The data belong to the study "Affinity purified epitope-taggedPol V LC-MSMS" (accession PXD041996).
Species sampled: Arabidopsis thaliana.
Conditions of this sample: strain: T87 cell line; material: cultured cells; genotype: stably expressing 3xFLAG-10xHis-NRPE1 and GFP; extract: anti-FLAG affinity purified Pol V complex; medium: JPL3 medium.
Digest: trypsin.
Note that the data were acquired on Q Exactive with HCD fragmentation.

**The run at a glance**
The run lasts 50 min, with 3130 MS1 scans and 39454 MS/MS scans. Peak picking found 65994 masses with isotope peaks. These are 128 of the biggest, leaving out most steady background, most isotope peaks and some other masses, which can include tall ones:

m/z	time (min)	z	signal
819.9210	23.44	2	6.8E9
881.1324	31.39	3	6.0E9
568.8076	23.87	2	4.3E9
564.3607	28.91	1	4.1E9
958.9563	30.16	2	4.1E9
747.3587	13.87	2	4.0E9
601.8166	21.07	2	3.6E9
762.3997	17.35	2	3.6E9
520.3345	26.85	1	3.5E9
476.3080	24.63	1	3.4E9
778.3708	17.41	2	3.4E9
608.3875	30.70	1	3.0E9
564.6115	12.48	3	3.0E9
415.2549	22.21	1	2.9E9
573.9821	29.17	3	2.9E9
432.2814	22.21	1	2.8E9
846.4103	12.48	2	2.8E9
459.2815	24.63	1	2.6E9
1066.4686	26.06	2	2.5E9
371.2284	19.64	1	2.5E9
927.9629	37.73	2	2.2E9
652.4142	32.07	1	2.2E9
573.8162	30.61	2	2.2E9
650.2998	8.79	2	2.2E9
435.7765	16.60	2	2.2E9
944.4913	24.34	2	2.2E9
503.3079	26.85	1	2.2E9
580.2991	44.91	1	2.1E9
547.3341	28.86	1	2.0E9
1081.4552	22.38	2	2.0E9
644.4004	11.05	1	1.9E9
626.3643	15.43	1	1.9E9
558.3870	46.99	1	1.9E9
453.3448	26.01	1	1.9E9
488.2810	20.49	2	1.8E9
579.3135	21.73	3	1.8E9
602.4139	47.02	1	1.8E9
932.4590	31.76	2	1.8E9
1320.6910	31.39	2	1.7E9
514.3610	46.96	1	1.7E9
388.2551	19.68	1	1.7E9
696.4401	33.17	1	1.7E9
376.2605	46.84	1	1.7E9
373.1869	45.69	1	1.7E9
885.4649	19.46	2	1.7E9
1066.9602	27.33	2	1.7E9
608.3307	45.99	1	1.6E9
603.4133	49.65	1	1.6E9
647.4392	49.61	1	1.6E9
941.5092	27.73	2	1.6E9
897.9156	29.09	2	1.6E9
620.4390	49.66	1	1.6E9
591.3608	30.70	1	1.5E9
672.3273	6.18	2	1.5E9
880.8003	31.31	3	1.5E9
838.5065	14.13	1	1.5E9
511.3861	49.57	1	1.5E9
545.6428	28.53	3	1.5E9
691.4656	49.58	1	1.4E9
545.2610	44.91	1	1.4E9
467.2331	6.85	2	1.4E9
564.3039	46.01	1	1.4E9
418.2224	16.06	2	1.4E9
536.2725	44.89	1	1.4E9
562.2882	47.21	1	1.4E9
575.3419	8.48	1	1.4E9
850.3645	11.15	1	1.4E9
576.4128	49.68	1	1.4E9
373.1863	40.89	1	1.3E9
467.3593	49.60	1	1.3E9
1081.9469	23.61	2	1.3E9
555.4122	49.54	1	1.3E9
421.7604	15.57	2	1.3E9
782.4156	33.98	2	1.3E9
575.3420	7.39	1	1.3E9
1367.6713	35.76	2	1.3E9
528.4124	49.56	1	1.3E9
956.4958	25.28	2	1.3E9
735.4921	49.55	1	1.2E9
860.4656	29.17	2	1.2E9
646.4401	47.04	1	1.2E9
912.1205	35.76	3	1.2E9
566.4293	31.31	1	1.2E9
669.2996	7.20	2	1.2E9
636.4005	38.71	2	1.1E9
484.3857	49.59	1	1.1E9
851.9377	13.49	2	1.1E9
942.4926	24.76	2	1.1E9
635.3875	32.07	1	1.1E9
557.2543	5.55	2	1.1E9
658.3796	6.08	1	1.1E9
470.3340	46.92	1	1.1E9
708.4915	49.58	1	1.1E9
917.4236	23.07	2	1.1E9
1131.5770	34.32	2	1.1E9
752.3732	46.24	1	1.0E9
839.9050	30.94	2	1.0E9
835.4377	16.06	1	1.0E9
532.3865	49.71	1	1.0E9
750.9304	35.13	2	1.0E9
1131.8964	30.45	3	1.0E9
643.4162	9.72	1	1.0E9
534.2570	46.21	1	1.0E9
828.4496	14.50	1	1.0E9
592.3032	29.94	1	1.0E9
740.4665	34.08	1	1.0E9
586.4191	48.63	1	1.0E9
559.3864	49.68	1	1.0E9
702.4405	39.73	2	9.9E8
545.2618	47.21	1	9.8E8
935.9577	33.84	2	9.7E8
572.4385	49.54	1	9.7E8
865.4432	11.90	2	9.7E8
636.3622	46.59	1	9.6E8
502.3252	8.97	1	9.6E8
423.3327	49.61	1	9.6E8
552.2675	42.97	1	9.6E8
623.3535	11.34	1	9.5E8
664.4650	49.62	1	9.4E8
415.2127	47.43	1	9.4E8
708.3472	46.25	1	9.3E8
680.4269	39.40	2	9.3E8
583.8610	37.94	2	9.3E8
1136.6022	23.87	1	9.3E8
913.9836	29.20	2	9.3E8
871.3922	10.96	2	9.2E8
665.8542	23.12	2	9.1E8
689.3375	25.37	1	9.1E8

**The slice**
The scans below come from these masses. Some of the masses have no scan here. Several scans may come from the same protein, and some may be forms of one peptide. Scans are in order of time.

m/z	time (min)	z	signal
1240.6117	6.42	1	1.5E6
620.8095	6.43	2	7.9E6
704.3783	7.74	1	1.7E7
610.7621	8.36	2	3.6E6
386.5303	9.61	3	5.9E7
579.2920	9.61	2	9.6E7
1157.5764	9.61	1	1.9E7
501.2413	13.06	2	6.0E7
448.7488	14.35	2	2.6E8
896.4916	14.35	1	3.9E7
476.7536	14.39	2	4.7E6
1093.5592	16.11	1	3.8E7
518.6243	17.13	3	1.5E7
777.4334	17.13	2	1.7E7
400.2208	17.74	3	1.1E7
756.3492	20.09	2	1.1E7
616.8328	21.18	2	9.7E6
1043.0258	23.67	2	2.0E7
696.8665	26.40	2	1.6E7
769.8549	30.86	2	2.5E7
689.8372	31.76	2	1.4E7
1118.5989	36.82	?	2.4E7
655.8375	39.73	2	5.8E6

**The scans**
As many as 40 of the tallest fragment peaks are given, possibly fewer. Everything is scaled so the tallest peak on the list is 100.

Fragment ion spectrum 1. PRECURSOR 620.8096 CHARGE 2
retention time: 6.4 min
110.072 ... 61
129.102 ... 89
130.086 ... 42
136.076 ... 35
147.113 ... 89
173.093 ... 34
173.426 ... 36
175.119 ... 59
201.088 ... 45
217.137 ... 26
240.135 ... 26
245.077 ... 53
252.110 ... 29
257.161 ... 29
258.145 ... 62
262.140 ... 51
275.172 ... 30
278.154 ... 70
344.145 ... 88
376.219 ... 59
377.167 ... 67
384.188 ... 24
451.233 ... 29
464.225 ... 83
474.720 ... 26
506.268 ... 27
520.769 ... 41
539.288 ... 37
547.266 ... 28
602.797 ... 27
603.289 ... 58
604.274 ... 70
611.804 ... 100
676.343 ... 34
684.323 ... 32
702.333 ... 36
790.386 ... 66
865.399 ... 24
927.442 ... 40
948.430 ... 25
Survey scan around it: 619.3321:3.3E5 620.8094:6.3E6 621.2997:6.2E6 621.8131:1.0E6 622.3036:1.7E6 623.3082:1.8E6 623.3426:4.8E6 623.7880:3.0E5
Assignments: 147.11 (y1 +K); 275.17 (y2 +Q); 376.22 (y3 +T); 539.29 (y4 +Y); 676.34 (y5 +H); 790.39 (y6 +N); 927.44 (y7 +H); 464.23 (y7^2+); 520.77 (y8^2+ +L); 201.09 (b2 +EA); 451.23 (b4 +LH); 702.33 (b6 +NH); 865.40 (b7 +Y); 129.10 (y1-H2O); 130.09 (y1-NH3); 257.16 (y2-H2O); 258.15 (y2-NH3); 547.27 (b5-H2O); 684.32 (b6-H2O); 948.43 (b8-H2O); 474.72 (b8-H2O^2+); 173.09 (a2); 611.80 (prec-H2O^2+); 252.11 (internal-HN); 110.07 (immonium H); 136.08 (immonium Y)
Suggested sequence: EALHNHYTQK
Confidence: confident
Next best: none in contention

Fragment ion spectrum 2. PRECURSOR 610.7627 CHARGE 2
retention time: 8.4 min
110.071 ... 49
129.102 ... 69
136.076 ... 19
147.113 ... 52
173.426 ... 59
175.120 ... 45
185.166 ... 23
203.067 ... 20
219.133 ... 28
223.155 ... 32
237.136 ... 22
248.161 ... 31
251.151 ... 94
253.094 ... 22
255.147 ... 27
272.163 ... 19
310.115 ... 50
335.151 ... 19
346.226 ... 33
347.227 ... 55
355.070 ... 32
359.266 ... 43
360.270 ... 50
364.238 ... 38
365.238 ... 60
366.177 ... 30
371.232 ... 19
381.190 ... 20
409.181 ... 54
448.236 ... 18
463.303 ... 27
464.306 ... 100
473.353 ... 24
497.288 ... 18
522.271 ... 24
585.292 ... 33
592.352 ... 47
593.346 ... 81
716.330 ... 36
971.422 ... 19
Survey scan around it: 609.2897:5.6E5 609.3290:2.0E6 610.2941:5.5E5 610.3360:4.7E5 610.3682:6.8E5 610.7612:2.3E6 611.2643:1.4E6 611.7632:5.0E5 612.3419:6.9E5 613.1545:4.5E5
Assignments: 175.12 (y1 +R); 335.15 (y2 +C[+57.0215]); 448.24 (y3 +I); 585.29 (y4 +H); 716.33 (y5 +M); 203.07 (b2 +SD); 110.07 (immonium H)
Suggested sequence: SDSSQMHIC[+57.0215]R
Confidence: probable
Next best: none in contention
Protein: DNA-directed RNA polymerases IV and V subunit 2 (NRPD2, Q9LK40) (or a close relative)

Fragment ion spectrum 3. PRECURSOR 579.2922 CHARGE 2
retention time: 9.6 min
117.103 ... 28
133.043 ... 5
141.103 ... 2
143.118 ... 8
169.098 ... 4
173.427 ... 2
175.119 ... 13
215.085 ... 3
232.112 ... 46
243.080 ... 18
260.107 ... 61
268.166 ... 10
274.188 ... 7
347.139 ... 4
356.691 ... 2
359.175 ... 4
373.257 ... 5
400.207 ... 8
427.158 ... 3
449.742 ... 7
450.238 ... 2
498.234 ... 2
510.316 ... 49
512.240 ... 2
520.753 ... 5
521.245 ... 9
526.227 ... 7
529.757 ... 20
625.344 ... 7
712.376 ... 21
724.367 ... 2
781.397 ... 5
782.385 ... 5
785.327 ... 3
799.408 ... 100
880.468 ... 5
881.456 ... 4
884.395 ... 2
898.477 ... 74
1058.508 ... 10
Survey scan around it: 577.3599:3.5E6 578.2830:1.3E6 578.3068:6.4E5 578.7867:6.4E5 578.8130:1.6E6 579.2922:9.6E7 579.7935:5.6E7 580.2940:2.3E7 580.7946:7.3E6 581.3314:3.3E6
Assignments: 175.12 (y1 +R); 274.19 (y2 +V); 373.26 (y3 +V); 510.32 (y4 +H); 625.34 (y5 +D); 712.38 (y6 +S); 356.69 (y6^2+); 799.41 (y7 +S); 400.21 (y7^2+); 898.48 (y8 +V); 449.74 (y8^2+); 1058.51 (y9 +C[+57.0215]); 529.76 (y9^2+); 260.11 (b2 +VC[+57.0215]); 359.18 (b3 +V); 785.33 (b7); 884.40 (b8 +V); 781.40 (y7-H2O); 782.39 (y7-NH3); 880.47 (y8-H2O); 881.46 (y8-NH3); 520.75 (y9-H2O^2+); 521.25 (y9-NH3^2+); 232.11 (a2); 347.14 (internal-C[+57.0215]VS); 427.16 (internal-SSDH); 133.04 (immonium C(cam))
Suggested sequence: VC[+57.0215]VSSDHVVR
Confidence: confident
Next best: none in contention
Protein: DNA-directed RNA polymerases IV and V subunit 2 (NRPD2, Q9LK40)

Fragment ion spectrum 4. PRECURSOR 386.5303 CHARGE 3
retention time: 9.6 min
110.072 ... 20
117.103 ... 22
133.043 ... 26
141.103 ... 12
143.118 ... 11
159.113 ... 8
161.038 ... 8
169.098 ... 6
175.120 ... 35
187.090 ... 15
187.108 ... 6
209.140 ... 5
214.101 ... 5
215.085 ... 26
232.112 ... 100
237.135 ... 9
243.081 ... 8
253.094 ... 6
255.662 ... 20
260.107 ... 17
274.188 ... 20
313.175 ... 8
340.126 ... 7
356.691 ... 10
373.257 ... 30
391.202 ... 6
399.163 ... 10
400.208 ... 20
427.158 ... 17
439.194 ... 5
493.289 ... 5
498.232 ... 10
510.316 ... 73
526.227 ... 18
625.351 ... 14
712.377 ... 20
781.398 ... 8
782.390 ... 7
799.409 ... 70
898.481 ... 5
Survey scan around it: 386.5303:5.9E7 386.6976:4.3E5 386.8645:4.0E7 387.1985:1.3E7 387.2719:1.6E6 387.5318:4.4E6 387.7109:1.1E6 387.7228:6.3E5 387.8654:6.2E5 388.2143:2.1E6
The same neutral mass as scan 3, at another charge and at about the same time. Shared peaks include scan 3's y2, y3, y4, y6, y6^2+, y7, y7^2+ and y8.
Assignments: 175.12 (y1 +R); 274.19 (y2 +V); 373.26 (y3 +V); 510.32 (y4 +H); 255.66 (y4^2+); 313.18 (y5^2+ +D); 712.38 (y6 +S); 356.69 (y6^2+); 799.41 (y7 +S); 400.21 (y7^2+); 898.48 (y8 +V); 260.11 (b2 +VC[+57.0215]); 493.29 (y4-NH3); 781.40 (y7-H2O); 391.20 (y7-H2O^2+); 232.11 (a2); 159.11 (internal-VS-CO); 169.10 (internal-VS-H2O); 187.11 (internal-VS); 209.14 (internal-HV-CO); 237.14 (internal-HV); 253.09 (internal-DH); 340.13 (internal-SDH); 427.16 (internal-SSDH); 439.19 (internal-SDHV); 110.07 (immonium H); 133.04 (immonium C(cam))
Suggested sequence: VC[+57.0215]VSSDHVVR
Confidence: confident
Next best: none in contention
Protein: DNA-directed RNA polymerases IV and V subunit 2 (NRPD2, Q9LK40)

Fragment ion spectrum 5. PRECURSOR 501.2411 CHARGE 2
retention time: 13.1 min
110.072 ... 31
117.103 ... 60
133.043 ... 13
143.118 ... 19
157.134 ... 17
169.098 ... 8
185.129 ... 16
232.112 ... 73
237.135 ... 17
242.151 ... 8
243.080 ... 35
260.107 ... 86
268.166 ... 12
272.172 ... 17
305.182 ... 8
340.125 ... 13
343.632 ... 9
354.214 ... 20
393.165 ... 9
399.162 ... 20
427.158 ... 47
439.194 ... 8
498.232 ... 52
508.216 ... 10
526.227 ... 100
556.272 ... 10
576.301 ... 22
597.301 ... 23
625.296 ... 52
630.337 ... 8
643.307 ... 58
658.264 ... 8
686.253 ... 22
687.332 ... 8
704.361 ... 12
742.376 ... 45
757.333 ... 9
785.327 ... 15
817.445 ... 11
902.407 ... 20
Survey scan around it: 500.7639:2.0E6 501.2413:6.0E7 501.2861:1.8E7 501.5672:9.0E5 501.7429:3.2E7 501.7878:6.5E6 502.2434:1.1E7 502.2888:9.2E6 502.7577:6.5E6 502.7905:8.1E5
Relative to scan 4, the neutral mass is about 156.10 Da lighter. Recurring here: scan 4's b2. Moved by the same mass: scan 4's y4 to 354.21 (y3 here), y6 to 556.27 (y5 here), y7 to 643.31 (y6 here), y8 to 742.38 (y7 here).
Assignments: 354.21 (y3 +HVV); 556.27 (y5 +SD); 643.31 (y6 +S); 742.38 (y7 +V); 902.41 (y8 +C[+57.0215]); 260.11 (b2 +VC[+57.0215]); 785.33 (b7); 393.17 (b7^2+); 625.30 (y6-H2O); 232.11 (a2); 757.33 (a7); 237.14 (internal-HV); 340.13 (internal-SDH); 427.16 (internal-SSDH); 439.19 (internal-SDHV); 110.07 (immonium H); 133.04 (immonium C(cam))
Suggested sequence: VC[+57.0215]VSSDHVV
Confidence: confident
Next best: none in contention
Protein: DNA-directed RNA polymerases IV and V subunit 2 (NRPD2, Q9LK40)

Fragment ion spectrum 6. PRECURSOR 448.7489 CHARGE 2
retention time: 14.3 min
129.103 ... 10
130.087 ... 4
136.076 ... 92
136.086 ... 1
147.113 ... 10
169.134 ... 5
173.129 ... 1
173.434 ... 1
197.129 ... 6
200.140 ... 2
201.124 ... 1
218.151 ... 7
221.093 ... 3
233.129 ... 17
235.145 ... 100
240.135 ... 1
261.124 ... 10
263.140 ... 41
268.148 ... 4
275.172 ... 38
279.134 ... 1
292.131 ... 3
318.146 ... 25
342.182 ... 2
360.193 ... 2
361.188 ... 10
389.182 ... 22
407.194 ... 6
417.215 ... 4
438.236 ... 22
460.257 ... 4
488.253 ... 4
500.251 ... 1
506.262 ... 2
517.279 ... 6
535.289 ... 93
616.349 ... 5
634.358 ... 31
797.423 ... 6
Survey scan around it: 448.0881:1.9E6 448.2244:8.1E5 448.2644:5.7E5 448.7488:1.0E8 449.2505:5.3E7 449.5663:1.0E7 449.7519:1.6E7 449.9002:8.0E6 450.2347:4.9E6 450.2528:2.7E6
Assignments: 147.11 (y1 +K); 218.15 (y2 +A); 275.17 (y3 +G); 438.24 (y4 +Y); 535.29 (y5 +P); 268.15 (y5^2+); 634.36 (y6 +V); 797.42 (y7 +Y); 263.14 (b2 +VY); 129.10 (y1-H2O); 130.09 (y1-NH3); 200.14 (y2-H2O); 201.12 (y2-NH3); 235.15 (a2); 169.13 (internal-VP-CO); 197.13 (internal-VP); 221.09 (internal-YG); 233.13 (internal-PY-CO); 261.12 (internal-PY); 292.13 (internal-YGA); 318.15 (internal-PYG); 360.19 (internal-YVP); 389.18 (internal-PYGA); 417.22 (internal-VPYG); 136.08 (immonium Y)
Suggested sequence: VYVPYGAK
Confidence: confident
Next best: none in contention
Protein: DNA-directed RNA polymerases IV and V subunit 2 (NRPD2, Q9LK40) (or a close relative)

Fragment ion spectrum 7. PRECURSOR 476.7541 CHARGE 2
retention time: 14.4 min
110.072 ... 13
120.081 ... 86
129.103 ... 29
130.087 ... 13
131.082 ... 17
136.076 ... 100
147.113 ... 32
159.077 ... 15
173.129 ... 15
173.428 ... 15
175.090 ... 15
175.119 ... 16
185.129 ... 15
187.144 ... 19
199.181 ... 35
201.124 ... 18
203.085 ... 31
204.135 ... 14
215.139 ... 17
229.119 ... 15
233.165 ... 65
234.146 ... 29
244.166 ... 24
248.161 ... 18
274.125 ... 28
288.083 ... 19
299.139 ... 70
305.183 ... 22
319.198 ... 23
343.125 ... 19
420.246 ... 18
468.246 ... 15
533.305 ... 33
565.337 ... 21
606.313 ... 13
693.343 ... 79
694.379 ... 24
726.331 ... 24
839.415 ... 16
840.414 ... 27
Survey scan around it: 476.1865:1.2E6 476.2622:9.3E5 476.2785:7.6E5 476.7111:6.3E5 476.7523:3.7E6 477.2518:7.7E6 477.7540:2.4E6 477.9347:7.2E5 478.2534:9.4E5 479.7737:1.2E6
Assignments: 147.11 (y1 +K); 204.14 (y2 +G); 305.18 (y3 +T); 468.25 (y4 +Y); 726.33 (y6 +EE); 839.42 (y7 +L); 129.10 (y1-H2O); 130.09 (y1-NH3); 199.18 (a2); 136.08 (immonium Y)
Suggested sequence: ILEEYTGK
Confidence: confident
Next best: none in contention
Protein: 5-oxoprolinase 1 (OXP1, Q9FIZ7)

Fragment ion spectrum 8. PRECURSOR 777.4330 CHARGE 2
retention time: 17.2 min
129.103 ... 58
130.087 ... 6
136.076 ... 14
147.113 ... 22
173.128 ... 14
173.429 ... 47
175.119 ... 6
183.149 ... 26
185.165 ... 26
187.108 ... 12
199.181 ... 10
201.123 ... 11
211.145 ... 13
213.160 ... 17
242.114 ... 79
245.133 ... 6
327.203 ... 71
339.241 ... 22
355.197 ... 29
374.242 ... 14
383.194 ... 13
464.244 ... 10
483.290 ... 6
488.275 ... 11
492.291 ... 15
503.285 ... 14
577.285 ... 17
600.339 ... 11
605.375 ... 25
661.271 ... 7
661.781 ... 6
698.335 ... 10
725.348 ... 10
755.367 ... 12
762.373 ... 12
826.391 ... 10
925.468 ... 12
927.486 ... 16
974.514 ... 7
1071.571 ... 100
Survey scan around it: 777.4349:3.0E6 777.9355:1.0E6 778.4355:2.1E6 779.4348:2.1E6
Assignments: 147.11 (y1 +K); 374.24 (y4 +GAV); 503.29 (y5 +E); 974.51 (y10); 1071.57 (y11 +P); 600.34 (y12^2+ +K); 242.11 (b3 +SGP); 355.20 (b4 +L); 483.29 (b5 +K); 129.10 (y1-H2O); 130.09 (y1-NH3); 327.20 (a4); 339.24 (internal-PLK); 383.19 (internal-PGVE)
Suggested sequence: SGPLKPGVESVEGAVK
Confidence: probable
Next best: none in contention
Protein: REF/SRPP-like protein At3g05500 (At3g05500, Q9MA63)

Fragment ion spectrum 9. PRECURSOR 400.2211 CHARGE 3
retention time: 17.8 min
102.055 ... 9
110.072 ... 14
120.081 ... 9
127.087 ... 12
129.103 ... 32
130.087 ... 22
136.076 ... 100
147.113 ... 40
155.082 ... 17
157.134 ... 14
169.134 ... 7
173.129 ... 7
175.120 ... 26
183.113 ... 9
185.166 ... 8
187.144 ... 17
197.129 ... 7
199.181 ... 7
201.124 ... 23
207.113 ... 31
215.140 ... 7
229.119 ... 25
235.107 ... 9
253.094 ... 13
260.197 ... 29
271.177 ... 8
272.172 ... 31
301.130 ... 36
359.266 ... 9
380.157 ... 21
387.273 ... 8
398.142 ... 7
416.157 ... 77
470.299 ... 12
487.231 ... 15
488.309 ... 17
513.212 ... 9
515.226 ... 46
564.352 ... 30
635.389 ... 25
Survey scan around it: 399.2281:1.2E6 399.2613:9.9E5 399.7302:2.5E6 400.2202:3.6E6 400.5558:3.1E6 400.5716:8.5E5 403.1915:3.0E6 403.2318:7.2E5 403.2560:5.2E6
Assignments: 147.11 (y1 +K); 260.20 (y2 +L); 359.27 (y3 +V); 488.31 (y4 +E); 301.13 (b2 +YH); 416.16 (b3 +D); 515.23 (b4 +V); 129.10 (y1-H2O); 130.09 (y1-NH3); 470.30 (y4-H2O); 487.23 (a4); 169.13 (internal-VP-CO); 197.13 (internal-VP); 201.12 (internal-VE-CO); 229.12 (internal-VE); 253.09 (internal-HD); 102.06 (immonium E); 110.07 (immonium H); 136.08 (immonium Y)
Suggested sequence: YHDVPVEVLK
Confidence: confident
Next best: none in contention
Protein: REF/SRPP-like protein At3g05500 (At3g05500, Q9MA63)

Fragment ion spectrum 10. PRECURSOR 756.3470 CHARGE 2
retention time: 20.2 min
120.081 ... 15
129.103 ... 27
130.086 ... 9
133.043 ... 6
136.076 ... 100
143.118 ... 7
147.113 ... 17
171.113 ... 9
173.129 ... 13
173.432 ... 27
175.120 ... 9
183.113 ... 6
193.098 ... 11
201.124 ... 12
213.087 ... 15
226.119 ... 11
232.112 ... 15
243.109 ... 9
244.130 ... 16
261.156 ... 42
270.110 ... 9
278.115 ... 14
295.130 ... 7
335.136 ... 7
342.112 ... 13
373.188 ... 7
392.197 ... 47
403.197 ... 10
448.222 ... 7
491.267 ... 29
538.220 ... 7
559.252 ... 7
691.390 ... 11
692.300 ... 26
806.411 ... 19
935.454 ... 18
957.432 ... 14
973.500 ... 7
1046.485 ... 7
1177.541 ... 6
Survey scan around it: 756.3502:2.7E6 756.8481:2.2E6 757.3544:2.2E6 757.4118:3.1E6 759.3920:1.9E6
Assignments: 342.11 (y2 +C[+57.0215]Y); 692.30 (y6); 957.43 (y9 +GAH); 129.10 (a2); 226.12 (internal-SVG-H2O); 244.13 (internal-SVG); 270.11 (internal-GPD); 133.04 (immonium C(cam)); 136.08 (immonium Y)
Suggested sequence: VGPDSVGAHPGPVC[+57.0215]Y
Confidence: possible
Next best: KDEIKDWFDC[+57.0215]R (unlikely)
More than one sequence is compatible with the scan.
Protein: 5-oxoprolinase 1 (OXP1, Q9FIZ7), if the peptide is right

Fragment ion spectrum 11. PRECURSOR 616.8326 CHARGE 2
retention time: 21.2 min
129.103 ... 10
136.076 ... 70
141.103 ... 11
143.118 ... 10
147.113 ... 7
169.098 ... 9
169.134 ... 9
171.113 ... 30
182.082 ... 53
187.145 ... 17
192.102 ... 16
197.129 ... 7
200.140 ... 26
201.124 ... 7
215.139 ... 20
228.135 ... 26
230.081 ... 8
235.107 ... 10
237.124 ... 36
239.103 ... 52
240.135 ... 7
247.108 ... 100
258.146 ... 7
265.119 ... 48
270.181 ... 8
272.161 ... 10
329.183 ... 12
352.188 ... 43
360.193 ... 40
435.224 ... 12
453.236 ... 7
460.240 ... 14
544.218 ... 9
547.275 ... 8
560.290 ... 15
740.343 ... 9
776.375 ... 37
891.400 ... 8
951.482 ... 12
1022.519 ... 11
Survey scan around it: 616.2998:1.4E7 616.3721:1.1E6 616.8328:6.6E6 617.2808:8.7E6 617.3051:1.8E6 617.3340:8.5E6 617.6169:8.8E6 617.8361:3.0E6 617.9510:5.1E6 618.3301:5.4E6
Assignments: 147.11 (y1 +K); 460.24 (y4 +PSE); 547.28 (y5 +S); 951.48 (y9); 1022.52 (y10 +A); 560.29 (y11^2+ +P); 129.10 (y1-H2O); 258.15 (y2-H2O)
Suggested sequence: IPAGSFLSPSEK
Confidence: probable
Next best: none in contention
Protein: 5-oxoprolinase 1 (OXP1, Q9FIZ7)

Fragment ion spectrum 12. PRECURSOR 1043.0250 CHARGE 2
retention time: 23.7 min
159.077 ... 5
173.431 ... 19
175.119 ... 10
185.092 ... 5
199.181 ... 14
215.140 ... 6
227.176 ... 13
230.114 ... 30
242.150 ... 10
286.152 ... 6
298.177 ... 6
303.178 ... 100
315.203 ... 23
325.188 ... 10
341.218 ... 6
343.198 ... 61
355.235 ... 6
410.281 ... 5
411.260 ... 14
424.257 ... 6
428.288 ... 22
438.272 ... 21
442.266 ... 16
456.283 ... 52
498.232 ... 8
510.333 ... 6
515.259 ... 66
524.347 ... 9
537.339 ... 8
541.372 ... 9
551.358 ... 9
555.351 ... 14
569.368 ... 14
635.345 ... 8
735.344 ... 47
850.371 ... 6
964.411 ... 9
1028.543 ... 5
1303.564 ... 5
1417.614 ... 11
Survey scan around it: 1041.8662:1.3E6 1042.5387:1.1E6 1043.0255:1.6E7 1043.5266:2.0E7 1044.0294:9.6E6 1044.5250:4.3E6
Assignments: none
Suggested sequence: no confident match

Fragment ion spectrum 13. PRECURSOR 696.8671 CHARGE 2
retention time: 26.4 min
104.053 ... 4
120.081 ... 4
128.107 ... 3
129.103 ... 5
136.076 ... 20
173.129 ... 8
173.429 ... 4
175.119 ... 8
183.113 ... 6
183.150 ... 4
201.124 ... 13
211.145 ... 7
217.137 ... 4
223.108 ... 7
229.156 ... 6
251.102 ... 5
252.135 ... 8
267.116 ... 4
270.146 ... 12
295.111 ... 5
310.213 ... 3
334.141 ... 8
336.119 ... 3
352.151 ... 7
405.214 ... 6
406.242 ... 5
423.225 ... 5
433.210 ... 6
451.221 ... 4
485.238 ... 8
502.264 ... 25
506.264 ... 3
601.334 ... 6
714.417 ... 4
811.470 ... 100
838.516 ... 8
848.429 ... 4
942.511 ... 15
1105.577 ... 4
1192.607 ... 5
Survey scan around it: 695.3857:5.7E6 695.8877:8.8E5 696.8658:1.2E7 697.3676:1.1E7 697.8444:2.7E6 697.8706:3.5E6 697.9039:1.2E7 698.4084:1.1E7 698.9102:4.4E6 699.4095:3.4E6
Assignments: 175.12 (y1 +R); 405.21 (y3 +TE); 502.26 (y4 +P); 601.33 (y5 +V); 714.42 (y6 +L); 811.47 (y7 +P); 406.24 (y7^2+); 942.51 (y8 +M); 1105.58 (y9 +Y); 1192.61 (y10 +S); 201.12 (b2 +VT); 451.22 (b4 +SY); 485.24 (y4-NH3); 183.11 (b2-H2O); 270.15 (b3-H2O); 433.21 (b4-H2O); 173.13 (a2); 423.23 (a4); 183.15 (internal-PL-CO); 211.15 (internal-PL); 223.11 (internal-SY-CO); 251.10 (internal-SY); 267.12 (internal-YM-CO); 295.11 (internal-YM); 310.21 (internal-PLV); 334.14 (internal-TSY-H2O); 352.15 (internal-TSY); 104.05 (immonium M); 136.08 (immonium Y)
Suggested sequence: VTSYMPLVPTER
Confidence: confident
Next best: none in contention
Protein: REF/SRPP-like protein At3g05500 (At3g05500, Q9MA63)

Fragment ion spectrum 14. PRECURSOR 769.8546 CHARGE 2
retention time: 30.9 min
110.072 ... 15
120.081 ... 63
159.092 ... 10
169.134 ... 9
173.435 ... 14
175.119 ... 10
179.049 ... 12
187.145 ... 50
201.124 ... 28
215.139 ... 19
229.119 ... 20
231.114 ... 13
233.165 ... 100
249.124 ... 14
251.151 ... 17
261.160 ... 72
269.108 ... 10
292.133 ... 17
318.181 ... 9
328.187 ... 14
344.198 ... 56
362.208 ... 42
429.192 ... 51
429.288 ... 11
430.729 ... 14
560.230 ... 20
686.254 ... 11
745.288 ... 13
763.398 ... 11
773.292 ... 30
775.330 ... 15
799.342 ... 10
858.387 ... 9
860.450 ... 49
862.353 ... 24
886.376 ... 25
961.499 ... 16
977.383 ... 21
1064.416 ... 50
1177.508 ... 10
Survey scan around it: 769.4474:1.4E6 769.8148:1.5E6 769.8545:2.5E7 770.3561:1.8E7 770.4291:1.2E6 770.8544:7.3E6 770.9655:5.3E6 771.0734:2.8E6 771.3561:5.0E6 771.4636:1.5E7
Assignments: 179.05 (y1 +C[+57.0215]); 292.13 (y2 +I); 429.19 (y3 +H); 560.23 (y4 +M); 775.33 (y6 +SQ); 862.35 (y7 +S); 977.38 (y8 +D); 1064.42 (y9 +S); 1177.51 (y10 +L); 261.16 (b2 +LF); 362.21 (b3 +T); 344.20 (b3-H2O); 233.17 (a2); 187.15 (internal-TL-CO); 201.12 (internal-LS); 215.14 (internal-TL); 231.11 (internal-FT-H2O); 249.12 (internal-FT); 251.15 (internal-HI); 269.11 (internal-MH); 110.07 (immonium H); 120.08 (immonium F)
Suggested sequence: LFTLSDSSQMHIC[+57.0215]
Confidence: confident
Next best: none in contention
Protein: DNA-directed RNA polymerases IV and V subunit 2 (NRPD2, Q9LK40) (or a close relative)

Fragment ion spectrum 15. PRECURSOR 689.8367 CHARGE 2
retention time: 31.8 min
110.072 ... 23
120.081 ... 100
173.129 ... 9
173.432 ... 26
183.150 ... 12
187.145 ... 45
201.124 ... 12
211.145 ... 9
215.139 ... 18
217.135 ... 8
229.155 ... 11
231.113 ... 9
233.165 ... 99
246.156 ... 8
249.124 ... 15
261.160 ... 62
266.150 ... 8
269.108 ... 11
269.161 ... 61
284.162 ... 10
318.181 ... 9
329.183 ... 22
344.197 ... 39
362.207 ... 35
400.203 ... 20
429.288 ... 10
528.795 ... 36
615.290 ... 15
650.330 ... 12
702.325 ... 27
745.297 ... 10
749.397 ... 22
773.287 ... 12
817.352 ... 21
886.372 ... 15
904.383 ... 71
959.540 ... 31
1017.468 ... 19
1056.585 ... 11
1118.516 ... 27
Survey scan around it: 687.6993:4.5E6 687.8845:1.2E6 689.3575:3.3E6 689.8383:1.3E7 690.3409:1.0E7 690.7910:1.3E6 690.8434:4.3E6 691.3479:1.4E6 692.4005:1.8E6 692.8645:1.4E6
Compared with scan 14, this peptide measures about 160.04 Da lighter. Shared peaks include scan 14's b2 and b3. Moved by the same mass: scan 14's y3 to 269.16 (y2 here), y4 to 400.20 (y3 here), y6 to 615.29 (y5 here), y7 to 702.33 (y6 here), y8 to 817.35 (y7 here).
Assignments: 269.16 (y2 +HI); 400.20 (y3 +M); 615.29 (y5 +SQ); 702.33 (y6 +S); 817.35 (y7 +D); 904.38 (y8 +S); 1017.47 (y9 +L); 1118.52 (y10 +T); 261.16 (b2 +LF); 362.21 (b3 +T); 886.37 (y8-H2O); 344.20 (b3-H2O); 233.17 (a2); 173.13 (internal-LS-CO); 187.15 (internal-TL-CO); 201.12 (internal-LS); 215.14 (internal-TL); 231.11 (internal-FT-H2O); 249.12 (internal-FT); 269.11 (internal-MH); 110.07 (immonium H); 120.08 (immonium F)
Suggested sequence: LFTLSDSSQMHI
Confidence: confident
Next best: none in contention
Protein: DNA-directed RNA polymerases IV and V subunit 2 (NRPD2, Q9LK40) (or a close relative)

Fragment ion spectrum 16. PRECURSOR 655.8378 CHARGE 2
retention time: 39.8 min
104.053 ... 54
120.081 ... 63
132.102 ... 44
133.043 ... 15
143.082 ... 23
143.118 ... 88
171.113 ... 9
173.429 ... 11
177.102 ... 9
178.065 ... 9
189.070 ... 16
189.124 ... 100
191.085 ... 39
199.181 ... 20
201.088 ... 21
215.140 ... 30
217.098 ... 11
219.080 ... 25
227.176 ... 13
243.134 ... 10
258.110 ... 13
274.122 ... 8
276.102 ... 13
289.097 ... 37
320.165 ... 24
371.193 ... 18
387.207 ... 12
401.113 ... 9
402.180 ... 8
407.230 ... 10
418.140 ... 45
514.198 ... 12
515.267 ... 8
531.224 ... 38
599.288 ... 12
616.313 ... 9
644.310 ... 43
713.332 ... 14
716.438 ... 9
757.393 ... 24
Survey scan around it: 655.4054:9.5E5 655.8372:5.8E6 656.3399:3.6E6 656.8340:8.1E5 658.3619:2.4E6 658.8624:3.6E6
Assignments: 132.10 (y1 +I); 189.12 (y2 +G); 320.17 (y3 +M); 227.18 (b2 +LL); 387.21 (b3 +C[+57.0215]); 515.27 (b4 +Q); 644.31 (b5 +E); 757.39 (b6 +L); 171.11 (y2-H2O); 199.18 (a2); 616.31 (a5); 189.07 (internal-MG); 191.09 (internal-SM-CO); 215.14 (internal-EL-CO); 219.08 (internal-SM); 243.13 (internal-EL); 258.11 (internal-QE); 274.12 (internal-LC[+57.0215]); 276.10 (internal-SMG); 289.10 (internal-C[+57.0215]Q); 371.19 (internal-QEL); 402.18 (internal-LC[+57.0215]Q); 418.14 (internal-C[+57.0215]QE); 531.22 (internal-LC[+57.0215]QE); 104.05 (immonium M); 120.08 (immonium F); 133.04 (immonium C(cam))
Suggested sequence: LLC[+57.0215]QELFSMGI
Confidence: probable
Next best: none in contention
Protein: DNA-directed RNA polymerases IV and V subunit 2 (NRPD2, Q9LK40) (or a close relative)

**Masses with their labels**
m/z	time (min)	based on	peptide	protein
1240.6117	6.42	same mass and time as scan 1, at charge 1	EALHNHYTQK	-
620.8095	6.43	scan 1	EALHNHYTQK	-
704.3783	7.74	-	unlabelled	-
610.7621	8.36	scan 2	SDSSQMHIC[+57.0215]R	NRPD2 (or a close relative)
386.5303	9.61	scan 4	VC[+57.0215]VSSDHVVR	NRPD2
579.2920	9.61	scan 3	VC[+57.0215]VSSDHVVR	NRPD2
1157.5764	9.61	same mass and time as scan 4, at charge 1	VC[+57.0215]VSSDHVVR	NRPD2
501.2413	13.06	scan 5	VC[+57.0215]VSSDHVV	NRPD2
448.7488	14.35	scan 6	VYVPYGAK	NRPD2 (or a close relative)
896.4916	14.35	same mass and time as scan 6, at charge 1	VYVPYGAK	NRPD2 (or a close relative)
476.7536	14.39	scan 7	ILEEYTGK	OXP1
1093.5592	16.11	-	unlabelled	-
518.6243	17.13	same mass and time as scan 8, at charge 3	SGPLKPGVESVEGAVK	At3g05500
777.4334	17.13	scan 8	SGPLKPGVESVEGAVK	At3g05500
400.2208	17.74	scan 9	YHDVPVEVLK	At3g05500
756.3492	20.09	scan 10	VGPDSVGAHPGPVC[+57.0215]Y (only a guess)	OXP1, if the peptide is right
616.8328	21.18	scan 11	IPAGSFLSPSEK	OXP1
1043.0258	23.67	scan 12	unlabelled	-
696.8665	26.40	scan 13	VTSYMPLVPTER	At3g05500
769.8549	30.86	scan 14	LFTLSDSSQMHIC[+57.0215]	NRPD2 (or a close relative)
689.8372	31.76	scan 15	LFTLSDSSQMHI	NRPD2 (or a close relative)
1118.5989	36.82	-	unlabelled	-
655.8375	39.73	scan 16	LLC[+57.0215]QELFSMGI	NRPD2 (or a close relative)

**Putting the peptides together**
- Scans 2, 3, 4, 5, 6, 14, 15 and 16: 7 peptides of DNA-directed RNA polymerases IV and V subunit 2 (NRPD2, Q9LK40). These scans cover residues 1096-1109 and 1135-1163 of its 1172 residues. 5 of the peptides could also come from a close relative.
- Scans 7 and 11: 2 peptides of 5-oxoprolinase 1 (OXP1, Q9FIZ7). These scans cover residues 56-63 and 1070-1081 of its 1266 residues. Scan 10 may belong here too.
- Scans 8, 9 and 13: 3 peptides of REF/SRPP-like protein At3g05500 (At3g05500, Q9MA63). These scans cover residues 50-65, 75-84 and 214-225 of its 246 residues.